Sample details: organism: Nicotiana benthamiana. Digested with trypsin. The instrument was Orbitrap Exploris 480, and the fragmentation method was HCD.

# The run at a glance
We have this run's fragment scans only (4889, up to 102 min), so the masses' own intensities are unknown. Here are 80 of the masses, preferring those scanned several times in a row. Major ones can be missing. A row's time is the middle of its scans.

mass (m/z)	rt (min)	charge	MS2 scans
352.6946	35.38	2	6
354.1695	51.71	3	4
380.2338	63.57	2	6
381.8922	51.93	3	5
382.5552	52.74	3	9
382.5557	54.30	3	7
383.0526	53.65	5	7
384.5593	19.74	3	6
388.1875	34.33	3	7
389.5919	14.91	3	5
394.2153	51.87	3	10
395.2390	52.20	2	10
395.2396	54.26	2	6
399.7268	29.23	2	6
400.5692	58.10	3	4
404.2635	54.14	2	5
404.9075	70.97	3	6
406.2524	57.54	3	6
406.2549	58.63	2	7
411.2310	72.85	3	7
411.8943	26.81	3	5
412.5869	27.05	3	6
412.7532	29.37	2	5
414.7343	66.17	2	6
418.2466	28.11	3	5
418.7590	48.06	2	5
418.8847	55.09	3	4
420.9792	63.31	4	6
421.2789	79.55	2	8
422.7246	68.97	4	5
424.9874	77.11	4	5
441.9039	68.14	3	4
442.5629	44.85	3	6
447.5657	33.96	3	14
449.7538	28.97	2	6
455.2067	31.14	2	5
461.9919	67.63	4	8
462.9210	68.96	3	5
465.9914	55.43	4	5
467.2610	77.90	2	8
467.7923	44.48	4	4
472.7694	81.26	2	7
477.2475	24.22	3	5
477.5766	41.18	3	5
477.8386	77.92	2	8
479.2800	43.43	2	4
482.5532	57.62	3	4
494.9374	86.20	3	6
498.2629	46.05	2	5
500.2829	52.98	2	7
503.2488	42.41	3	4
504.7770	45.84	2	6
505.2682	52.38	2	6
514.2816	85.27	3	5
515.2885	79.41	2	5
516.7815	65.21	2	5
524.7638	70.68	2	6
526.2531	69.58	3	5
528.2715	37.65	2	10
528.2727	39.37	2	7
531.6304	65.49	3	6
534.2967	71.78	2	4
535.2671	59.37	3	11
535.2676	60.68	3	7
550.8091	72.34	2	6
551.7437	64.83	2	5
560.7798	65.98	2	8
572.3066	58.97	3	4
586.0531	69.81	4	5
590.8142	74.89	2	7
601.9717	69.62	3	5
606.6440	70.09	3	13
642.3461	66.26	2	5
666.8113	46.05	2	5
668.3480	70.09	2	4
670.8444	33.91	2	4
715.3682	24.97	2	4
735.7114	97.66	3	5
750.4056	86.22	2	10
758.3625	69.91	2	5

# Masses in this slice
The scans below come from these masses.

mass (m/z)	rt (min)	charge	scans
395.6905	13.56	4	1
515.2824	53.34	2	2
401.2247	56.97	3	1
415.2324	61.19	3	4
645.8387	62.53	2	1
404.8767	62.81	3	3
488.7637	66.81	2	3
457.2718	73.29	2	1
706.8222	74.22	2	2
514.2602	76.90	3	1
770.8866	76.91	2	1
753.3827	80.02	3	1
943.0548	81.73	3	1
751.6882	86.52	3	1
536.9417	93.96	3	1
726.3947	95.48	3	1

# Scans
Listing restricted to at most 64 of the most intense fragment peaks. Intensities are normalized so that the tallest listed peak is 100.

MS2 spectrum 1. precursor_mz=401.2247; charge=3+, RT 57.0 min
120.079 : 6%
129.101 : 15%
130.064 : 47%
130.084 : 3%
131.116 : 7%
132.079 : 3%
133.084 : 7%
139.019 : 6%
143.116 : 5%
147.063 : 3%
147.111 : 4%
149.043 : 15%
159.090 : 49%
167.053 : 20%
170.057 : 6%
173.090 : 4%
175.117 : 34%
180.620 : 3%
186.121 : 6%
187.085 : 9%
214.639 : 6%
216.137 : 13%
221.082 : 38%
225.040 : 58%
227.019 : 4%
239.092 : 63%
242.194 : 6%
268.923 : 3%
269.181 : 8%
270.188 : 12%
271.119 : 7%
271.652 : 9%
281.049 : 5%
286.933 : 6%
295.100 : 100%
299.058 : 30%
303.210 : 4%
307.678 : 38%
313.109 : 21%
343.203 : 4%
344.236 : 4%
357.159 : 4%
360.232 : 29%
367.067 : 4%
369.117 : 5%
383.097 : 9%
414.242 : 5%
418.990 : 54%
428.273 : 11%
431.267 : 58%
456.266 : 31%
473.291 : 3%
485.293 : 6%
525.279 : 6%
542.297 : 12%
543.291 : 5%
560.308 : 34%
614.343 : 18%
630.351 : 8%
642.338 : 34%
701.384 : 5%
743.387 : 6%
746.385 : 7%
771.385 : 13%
Marked peaks: 175.12 [y1], 303.21 [y2], 360.23 [y3], 180.62 [y3++], 431.27 [y4], 216.14 [y4++], 560.31 [y5], 746.39 [y6], 270.19 [b2], 456.27 [b3], 642.34 [b4], 771.39 [b5], 343.20 [y3-NH3], 414.24 [y4-NH3], 542.30 [y5-H2O], 271.65 [y5-H2O++], 242.19 [a2], 428.27 [a3], 743.39 [a5], 159.09 [immonium W]
Top hit: RIWWEAGKR
Posterior probability: 0.99
Also possible: n/a

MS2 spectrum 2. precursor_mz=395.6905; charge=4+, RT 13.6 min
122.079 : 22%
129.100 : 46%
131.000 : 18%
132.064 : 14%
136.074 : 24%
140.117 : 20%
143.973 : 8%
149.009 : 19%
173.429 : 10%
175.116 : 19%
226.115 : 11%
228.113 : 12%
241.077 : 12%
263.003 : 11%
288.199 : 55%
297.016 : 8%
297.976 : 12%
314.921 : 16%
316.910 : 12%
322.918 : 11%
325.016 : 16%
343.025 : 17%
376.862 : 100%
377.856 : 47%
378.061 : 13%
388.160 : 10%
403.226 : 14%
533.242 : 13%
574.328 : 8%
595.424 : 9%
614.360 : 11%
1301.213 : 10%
Marked peaks: none
Top hit: no reliable match

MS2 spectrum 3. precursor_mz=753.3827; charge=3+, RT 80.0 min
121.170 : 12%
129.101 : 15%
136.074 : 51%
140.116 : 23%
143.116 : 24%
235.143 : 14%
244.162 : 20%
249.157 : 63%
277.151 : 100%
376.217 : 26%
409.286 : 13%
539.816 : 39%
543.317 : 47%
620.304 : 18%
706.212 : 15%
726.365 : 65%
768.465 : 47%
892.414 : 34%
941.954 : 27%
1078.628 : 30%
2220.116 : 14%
Marked peaks: 543.32 [y5], 768.47 [y7], 1078.63 [y10], 539.82 [y10++], 892.41 [y17++], 941.95 [y18++], 277.15 [b2], 376.22 [b3], 249.16 [a2], 136.07 [immonium Y]
Top hit: IYVVTDSGDDDPVNPKPGTLR
Posterior probability: 0.90
Also possible: n/a

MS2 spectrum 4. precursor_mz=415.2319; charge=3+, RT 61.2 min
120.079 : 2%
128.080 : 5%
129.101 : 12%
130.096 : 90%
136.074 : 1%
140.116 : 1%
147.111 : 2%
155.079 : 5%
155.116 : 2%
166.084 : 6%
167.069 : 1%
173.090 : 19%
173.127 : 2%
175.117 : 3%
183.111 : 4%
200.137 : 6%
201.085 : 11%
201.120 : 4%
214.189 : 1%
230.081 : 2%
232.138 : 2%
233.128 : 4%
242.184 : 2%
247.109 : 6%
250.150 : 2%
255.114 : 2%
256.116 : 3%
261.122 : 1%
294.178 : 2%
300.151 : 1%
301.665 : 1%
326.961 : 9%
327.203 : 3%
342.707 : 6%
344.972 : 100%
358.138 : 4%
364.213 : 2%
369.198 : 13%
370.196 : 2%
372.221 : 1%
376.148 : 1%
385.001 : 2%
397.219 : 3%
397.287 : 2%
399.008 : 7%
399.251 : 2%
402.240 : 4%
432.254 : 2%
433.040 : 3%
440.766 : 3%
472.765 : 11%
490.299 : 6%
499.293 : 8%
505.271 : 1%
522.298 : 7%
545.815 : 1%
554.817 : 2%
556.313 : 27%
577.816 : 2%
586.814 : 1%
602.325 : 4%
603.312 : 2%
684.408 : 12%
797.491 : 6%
Marked peaks: 175.12 [y1], 232.14 [y2], 402.24 [y4], 499.29 [y5], 250.15 [y5++], 556.31 [y6], 684.41 [y7], 342.71 [y7++], 797.49 [y8], 399.25 [y8++], 472.77 [y9++], 522.30 [y10++], 586.81 [y11++], 201.09 [b2], 300.15 [b3], 440.77 [y9-CH4SO++], 490.30 [y10-CH4SO++], 554.82 [y11-CH4SO++], 577.82 [y11-H2O++], 173.09 [a2], 358.14 [int. EVM[+15.9949]-H2O], 376.15 [int. EVM[+15.9949]]
Top hit: AEVM[+15.9949]IKGPGLGR
Posterior probability: 0.99
Also possible: n/a

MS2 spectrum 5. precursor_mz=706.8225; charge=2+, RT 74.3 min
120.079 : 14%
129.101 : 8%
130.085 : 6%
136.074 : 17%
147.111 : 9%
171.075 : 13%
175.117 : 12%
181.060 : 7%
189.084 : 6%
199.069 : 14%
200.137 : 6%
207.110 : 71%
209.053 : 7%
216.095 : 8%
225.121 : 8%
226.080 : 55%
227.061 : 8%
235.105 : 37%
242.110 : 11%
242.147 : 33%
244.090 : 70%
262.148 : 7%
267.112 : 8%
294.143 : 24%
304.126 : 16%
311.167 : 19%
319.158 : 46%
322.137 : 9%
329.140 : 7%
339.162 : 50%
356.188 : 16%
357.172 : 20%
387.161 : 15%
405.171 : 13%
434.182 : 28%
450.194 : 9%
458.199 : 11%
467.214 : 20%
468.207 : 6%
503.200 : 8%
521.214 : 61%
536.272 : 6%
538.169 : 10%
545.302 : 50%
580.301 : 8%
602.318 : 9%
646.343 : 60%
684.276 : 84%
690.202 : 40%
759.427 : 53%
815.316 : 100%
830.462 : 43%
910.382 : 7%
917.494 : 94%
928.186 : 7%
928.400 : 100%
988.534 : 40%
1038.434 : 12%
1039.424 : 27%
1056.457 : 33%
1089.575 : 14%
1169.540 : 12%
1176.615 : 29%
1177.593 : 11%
Marked peaks: 147.11 [y1], 319.16 [y3], 434.18 [y4], 521.21 [y5], 684.28 [y6], 815.32 [y7], 928.40 [y8], 1056.46 [y9], 1169.54 [y10], 244.09 [b2], 357.17 [b3], 129.10 [y1-H2O], 130.09 [y1-NH3], 503.20 [y5-H2O], 910.38 [y8-H2O], 1038.43 [y9-H2O], 1039.42 [y9-NH3], 226.08 [b2-H2O], 227.06 [b2-NH3], 339.16 [b3-H2O], 467.21 [b4-H2O], 468.21 [b4-NH3], 580.30 [b5-H2O], 216.10 [a2], 242.15 [int. LQ], 356.19 [int. NLQ], 136.07 [immonium Y]
Top hit: ENLQLMYSDGDK
Posterior probability: 0.99
Also possible: n/a

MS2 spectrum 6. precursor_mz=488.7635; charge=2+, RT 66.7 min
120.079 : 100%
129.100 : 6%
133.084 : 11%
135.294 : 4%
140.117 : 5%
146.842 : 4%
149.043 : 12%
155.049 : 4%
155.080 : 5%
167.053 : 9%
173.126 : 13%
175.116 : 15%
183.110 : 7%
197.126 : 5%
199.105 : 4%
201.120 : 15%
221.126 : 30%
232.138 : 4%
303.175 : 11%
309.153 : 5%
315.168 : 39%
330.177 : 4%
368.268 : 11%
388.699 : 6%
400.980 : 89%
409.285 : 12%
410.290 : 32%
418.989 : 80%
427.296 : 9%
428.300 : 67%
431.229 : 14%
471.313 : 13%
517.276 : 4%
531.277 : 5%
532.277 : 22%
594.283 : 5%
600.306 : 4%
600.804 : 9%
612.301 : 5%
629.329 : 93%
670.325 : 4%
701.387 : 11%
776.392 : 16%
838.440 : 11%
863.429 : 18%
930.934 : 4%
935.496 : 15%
Marked peaks: 175.12 [y1], 232.14 [y2], 303.18 [y3], 431.23 [y4], 532.28 [y5], 629.33 [y6], 315.17 [y6++], 776.39 [y7], 388.70 [y7++], 863.43 [y8], 201.12 [b2], 612.30 [y6-NH3], 183.11 [b2-H2O], 330.18 [b3-H2O], 173.13 [a2], 199.11 [int. PT], 120.08 [immonium F]
Top hit: LSFPTQAGR
Posterior probability: 0.99
Also possible: n/a

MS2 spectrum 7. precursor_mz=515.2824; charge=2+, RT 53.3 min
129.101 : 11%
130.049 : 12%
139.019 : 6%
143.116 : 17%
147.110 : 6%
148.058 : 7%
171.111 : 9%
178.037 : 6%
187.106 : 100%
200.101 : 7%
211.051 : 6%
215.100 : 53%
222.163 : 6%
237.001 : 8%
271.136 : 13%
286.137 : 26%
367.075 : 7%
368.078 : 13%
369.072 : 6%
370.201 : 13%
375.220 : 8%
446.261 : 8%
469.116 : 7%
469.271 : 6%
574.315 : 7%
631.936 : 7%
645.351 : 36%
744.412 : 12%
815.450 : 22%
Marked peaks: 147.11 [y1], 375.22 [y3], 446.26 [y4], 574.32 [y5], 645.35 [y6], 744.41 [y7], 815.45 [y8], 215.10 [b2], 286.14 [b3], 129.10 [y1-H2O], 187.11 [a2], 143.12 [int. VA-CO], 171.11 [int. VA], 200.10 [int. AQ], 271.14 [int. AQA], 370.20 [int. AVAQ]
Top hit: DVAVAQAVEK
Posterior probability: 0.99
Also possible: n/a

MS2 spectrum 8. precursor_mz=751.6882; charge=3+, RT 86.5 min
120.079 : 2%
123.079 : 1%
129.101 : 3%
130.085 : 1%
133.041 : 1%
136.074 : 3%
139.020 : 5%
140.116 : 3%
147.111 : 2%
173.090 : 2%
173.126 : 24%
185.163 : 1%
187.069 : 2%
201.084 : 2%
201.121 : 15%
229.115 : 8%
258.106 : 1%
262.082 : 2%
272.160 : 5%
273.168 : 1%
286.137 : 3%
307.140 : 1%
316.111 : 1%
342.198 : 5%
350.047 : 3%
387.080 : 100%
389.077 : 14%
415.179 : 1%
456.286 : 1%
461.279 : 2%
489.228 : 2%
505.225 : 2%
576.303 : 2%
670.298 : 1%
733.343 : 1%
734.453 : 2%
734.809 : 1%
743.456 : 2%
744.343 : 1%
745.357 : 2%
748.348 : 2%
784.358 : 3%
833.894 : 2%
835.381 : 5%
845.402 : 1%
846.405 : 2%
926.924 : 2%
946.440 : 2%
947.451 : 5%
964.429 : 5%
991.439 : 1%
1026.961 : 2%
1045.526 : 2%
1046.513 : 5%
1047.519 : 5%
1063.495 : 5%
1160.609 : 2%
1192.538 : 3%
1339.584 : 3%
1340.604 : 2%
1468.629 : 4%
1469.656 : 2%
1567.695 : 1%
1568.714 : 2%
Marked peaks: 147.11 [y1], 461.28 [y4], 576.30 [y5], 748.35 [y7], 835.38 [y8], 964.43 [y9], 1063.50 [y10], 1192.54 [y11], 1339.58 [y12], 670.30 [y12++], 1468.63 [y13], 734.81 [y13++], 1567.70 [y14], 784.36 [y14++], 833.89 [y15++], 926.92 [y17++], 991.44 [y18++], 1026.96 [y19++], 201.12 [b2], 272.16 [b3], 129.10 [y1-H2O], 130.09 [y1-NH3], 173.13 [a2], 258.11 [int. AEG], 286.14 [int. GEV], 316.11 [int. EGE], 415.18 [int. EGEV], 505.23 [int. VEFE], 120.08 [immonium F]
Top hit: SLAEGEVVEFEVESGDDGRTK
Posterior probability: 0.99
Also possible: n/a

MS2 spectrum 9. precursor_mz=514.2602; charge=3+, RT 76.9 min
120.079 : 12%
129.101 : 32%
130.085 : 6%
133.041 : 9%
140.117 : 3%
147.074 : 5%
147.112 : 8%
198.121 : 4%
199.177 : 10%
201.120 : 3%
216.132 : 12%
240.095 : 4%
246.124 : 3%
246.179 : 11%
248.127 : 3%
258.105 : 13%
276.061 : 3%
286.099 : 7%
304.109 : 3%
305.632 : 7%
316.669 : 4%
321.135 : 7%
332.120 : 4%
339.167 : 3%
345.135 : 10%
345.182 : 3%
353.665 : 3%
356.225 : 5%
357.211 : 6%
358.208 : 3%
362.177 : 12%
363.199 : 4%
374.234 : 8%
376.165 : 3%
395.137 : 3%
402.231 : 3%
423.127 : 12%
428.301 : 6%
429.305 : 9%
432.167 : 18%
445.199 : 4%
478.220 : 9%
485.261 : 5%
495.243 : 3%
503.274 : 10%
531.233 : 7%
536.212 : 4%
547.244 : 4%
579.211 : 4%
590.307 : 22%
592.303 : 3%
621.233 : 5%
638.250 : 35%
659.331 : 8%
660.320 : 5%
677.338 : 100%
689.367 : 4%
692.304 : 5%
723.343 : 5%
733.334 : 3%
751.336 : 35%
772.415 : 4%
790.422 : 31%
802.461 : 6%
Marked peaks: 147.11 [y1], 246.18 [y2], 374.23 [y3], 503.27 [y4], 590.31 [y5], 677.34 [y6], 790.42 [y7], 216.13 [b2], 363.20 [b3], 478.22 [b4], 638.25 [b5], 751.34 [b6], 129.10 [y1-H2O], 130.09 [y1-NH3], 356.23 [y3-H2O], 357.21 [y3-NH3], 485.26 [y4-H2O], 659.33 [y6-H2O], 772.42 [y7-H2O], 198.12 [b2-H2O], 621.23 [b5-NH3], 733.33 [b6-H2O], 723.34 [a6], 201.12 [int. LS], 240.10 [int. EQ-H2O], 258.11 [int. EQ], 276.06 [int. DC[+57.0215]], 286.10 [int. SSE-H2O], 304.11 [int. SSE], 345.14 [int. SEQ], 423.13 [int. FDC[+57.0215]], 432.17 [int. SSEQ], 536.21 [int. FDC[+57.0215]L], 120.08 [immonium F], 133.04 [immonium C(cam)]
Top hit: SKFDC[+57.0215]LLSSEQVK
Posterior probability: 0.99
Also possible: n/a

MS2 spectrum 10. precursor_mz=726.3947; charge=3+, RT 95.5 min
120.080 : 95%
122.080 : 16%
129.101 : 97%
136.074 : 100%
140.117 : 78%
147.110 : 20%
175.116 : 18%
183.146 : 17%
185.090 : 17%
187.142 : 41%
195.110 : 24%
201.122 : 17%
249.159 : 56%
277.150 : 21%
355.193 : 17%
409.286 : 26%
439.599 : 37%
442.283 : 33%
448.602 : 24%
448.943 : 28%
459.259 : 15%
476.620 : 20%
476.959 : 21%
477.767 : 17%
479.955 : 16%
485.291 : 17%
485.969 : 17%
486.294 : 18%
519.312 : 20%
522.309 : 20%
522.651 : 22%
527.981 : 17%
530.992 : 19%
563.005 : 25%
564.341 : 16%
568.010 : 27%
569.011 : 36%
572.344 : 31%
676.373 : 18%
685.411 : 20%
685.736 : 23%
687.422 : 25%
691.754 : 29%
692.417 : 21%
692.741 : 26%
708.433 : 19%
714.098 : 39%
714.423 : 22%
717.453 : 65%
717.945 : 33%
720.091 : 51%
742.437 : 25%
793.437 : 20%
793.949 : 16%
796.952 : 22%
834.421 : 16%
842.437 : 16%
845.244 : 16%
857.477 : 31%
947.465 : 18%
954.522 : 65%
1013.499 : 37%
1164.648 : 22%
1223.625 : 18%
Marked peaks: 175.12 [y1], 459.26 [y4], 572.34 [y5], 742.44 [y7], 857.48 [y8], 954.52 [y9], 477.77 [y9++], 1164.65 [y11], 793.44 [y15++], 277.15 [b2], 1013.50 [b9], 1223.63 [b11], 249.16 [a2], 136.07 [immonium Y]
Top hit: YILDSGHNLPLPDGLIINGR
Posterior probability: 0.90
Also possible: n/a

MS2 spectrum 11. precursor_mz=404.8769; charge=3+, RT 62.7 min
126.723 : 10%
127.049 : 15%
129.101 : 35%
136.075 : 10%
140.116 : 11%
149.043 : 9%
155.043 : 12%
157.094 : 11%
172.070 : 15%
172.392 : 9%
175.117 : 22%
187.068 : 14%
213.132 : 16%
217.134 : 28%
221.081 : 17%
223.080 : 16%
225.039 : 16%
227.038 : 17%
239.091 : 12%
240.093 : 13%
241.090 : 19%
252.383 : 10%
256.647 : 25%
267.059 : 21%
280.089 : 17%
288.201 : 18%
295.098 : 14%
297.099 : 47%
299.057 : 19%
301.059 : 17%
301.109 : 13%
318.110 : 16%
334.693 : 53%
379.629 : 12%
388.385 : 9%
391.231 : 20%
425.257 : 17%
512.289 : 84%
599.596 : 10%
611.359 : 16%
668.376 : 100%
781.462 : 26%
Marked peaks: 175.12 [y1], 288.20 [y2], 425.26 [y3], 213.13 [y3++], 512.29 [y4], 256.65 [y4++], 611.36 [y5], 668.38 [y6], 334.69 [y6++], 781.46 [y7], 391.23 [y7++], 172.07 [b2], 301.11 [b3], 155.04 [b2-NH3], 129.10 [int. GV-CO], 157.09 [int. GV], 187.07 [int. GE], 318.11 [int. GEM]
Top hit: NGEMLGVSHLR
Posterior probability: 0.99
Also possible: n/a

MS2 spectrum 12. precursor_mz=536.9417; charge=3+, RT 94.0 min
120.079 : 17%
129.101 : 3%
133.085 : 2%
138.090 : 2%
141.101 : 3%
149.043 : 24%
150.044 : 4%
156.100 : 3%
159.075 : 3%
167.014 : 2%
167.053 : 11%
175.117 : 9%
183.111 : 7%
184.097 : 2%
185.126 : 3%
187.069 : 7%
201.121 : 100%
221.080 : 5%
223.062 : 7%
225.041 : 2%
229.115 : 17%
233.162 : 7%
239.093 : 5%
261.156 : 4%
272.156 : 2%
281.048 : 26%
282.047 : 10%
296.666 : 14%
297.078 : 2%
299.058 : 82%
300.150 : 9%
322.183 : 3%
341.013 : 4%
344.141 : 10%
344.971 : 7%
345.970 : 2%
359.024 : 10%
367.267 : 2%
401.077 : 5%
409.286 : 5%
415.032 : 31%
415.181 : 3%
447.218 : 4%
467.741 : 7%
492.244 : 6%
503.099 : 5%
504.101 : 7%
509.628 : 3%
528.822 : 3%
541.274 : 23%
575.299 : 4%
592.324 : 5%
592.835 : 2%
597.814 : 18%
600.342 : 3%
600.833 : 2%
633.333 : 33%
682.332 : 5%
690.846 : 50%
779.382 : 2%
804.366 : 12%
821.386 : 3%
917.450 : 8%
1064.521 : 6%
Marked peaks: 175.12 [y1], 322.18 [y2], 592.32 [y4], 296.67 [y4++], 821.39 [y6], 467.74 [y7++], 541.27 [y8++], 597.81 [y9++], 633.33 [y10++], 690.85 [y11++], 229.12 [b2], 344.14 [b3], 415.18 [b4], 575.30 [y4-NH3], 804.37 [y6-NH3], 917.45 [y7-NH3], 1064.52 [y8-NH3], 682.33 [y11-NH3++], 201.12 [a2], 159.08 [int. DA-CO], 185.13 [int. AL], 187.07 [int. DA], 233.16 [int. LF-CO], 261.16 [int. LF], 300.15 [int. LDA], 447.22 [int. DALF], 120.08 [immonium F]
Top hit: DLDALFLNDNRFR
Posterior probability: 0.99
Also possible: n/a

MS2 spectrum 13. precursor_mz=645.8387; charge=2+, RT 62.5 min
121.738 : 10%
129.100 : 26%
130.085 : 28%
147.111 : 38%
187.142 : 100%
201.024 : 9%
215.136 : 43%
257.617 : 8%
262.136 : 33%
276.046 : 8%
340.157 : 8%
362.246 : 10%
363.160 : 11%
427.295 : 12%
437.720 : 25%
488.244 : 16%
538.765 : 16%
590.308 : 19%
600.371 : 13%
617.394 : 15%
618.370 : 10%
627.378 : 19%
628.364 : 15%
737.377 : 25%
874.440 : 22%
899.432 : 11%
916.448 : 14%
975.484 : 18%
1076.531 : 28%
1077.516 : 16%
Marked peaks: 147.11 [y1], 262.14 [y2], 590.31 [y5], 737.38 [y6], 874.44 [y7], 437.72 [y7++], 975.48 [y8], 488.24 [y8++], 1076.53 [y9], 538.77 [y9++], 215.14 [b2], 916.45 [b8], 129.10 [y1-H2O], 130.09 [y1-NH3], 899.43 [b8-NH3], 187.14 [a2], 340.16 [int. TTH], 363.16 [int. FTN]
Top hit: TLTTHFTNIDK
Posterior probability: 0.99
Also possible: n/a

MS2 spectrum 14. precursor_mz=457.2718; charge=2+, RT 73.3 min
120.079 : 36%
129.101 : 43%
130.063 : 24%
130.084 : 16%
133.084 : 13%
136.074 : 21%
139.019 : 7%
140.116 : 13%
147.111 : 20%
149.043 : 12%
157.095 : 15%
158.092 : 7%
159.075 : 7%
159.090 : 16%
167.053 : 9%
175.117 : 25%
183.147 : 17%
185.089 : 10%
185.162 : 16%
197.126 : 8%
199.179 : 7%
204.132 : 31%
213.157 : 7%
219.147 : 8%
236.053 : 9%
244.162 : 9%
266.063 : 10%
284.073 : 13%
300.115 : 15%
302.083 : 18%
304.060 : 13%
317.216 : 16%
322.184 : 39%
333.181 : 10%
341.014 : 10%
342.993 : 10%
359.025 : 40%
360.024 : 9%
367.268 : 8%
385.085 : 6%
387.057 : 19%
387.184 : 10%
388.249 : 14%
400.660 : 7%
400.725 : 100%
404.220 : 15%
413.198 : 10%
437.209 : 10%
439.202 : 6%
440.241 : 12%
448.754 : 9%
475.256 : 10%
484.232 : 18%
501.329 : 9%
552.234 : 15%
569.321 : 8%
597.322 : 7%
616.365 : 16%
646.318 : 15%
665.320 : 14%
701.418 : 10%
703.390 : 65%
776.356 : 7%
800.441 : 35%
Marked peaks: 147.11 [y1], 204.13 [y2], 317.22 [y3], 388.25 [y4], 501.33 [y5], 616.37 [y6], 703.39 [y7], 800.44 [y8], 400.73 [y8++], 413.20 [b4], 597.32 [b6], 129.10 [y1-H2O], 130.08 [y1-NH3], 183.15 [a2], 569.32 [a6], 448.75 [parent-NH3++], 300.12 [int. PSD], 387.18 [int. SDLA], 484.23 [int. PSDLA]
Top hit: LPSDLALGK
Posterior probability: 0.99
Also possible: n/a

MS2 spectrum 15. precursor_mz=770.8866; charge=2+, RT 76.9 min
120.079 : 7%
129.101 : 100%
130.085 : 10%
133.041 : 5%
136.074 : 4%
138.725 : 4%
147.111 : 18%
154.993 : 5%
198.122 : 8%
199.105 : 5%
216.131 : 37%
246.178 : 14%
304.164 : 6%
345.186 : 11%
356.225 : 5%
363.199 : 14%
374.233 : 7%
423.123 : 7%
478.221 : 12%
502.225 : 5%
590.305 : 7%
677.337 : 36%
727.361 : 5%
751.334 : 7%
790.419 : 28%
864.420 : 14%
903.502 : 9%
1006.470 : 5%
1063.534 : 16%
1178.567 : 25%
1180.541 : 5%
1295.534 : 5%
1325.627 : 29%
Same neutral mass as scan 9, in a different charge state and at about the same time. The peaks in common include scan 9's b4, b6, y1, y2, y3, y5, y6 and y7.
Marked peaks: 147.11 [y1], 246.18 [y2], 374.23 [y3], 590.31 [y5], 677.34 [y6], 790.42 [y7], 903.50 [y8], 1063.53 [y9], 1178.57 [y10], 1325.63 [y11], 727.36 [y12++], 216.13 [b2], 363.20 [b3], 478.22 [b4], 751.33 [b6], 864.42 [b7], 129.10 [y1-H2O], 130.09 [y1-NH3], 356.23 [y3-H2O], 198.12 [b2-H2O], 199.11 [b2-NH3], 345.19 [b3-H2O], 502.23 [int. DC[+57.0215]LL], 120.08 [immonium F], 133.04 [immonium C(cam)]
Top hit: SKFDC[+57.0215]LLSSEQVK
Posterior probability: 0.99
Also possible: n/a

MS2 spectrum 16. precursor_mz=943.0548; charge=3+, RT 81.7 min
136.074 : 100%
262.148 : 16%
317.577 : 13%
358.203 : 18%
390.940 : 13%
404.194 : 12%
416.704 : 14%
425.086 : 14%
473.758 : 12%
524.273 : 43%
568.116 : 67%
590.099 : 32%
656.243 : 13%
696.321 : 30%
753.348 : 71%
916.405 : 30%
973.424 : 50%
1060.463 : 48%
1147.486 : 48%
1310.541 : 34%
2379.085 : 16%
Marked peaks: 262.15 [y2], 524.27 [y4], 696.32 [y6], 753.35 [y7], 916.41 [y8], 973.42 [y9], 1060.46 [y10], 1147.49 [y11], 1310.54 [y12], 136.07 [immonium Y]
Top hit: QGGYGGGSYGGSDVSGMYSSGYGGDYVSR
Posterior probability: 0.90
Also possible: n/a

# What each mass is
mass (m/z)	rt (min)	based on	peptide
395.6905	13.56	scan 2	unknown
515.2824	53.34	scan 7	DVAVAQAVEK
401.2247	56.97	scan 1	RIWWEAGKR
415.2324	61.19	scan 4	AEVM[+15.9949]IKGPGLGR
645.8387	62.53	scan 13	TLTTHFTNIDK
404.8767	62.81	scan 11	NGEMLGVSHLR
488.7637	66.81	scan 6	LSFPTQAGR
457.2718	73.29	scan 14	LPSDLALGK
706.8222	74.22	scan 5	ENLQLMYSDGDK
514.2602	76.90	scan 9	SKFDC[+57.0215]LLSSEQVK
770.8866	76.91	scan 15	SKFDC[+57.0215]LLSSEQVK
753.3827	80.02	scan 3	IYVVTDSGDDDPVNPKPGTLR
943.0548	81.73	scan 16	QGGYGGGSYGGSDVSGMYSSGYGGDYVSR
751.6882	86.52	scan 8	SLAEGEVVEFEVESGDDGRTK
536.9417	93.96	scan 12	DLDALFLNDNRFR
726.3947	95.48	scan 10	YILDSGHNLPLPDGLIINGR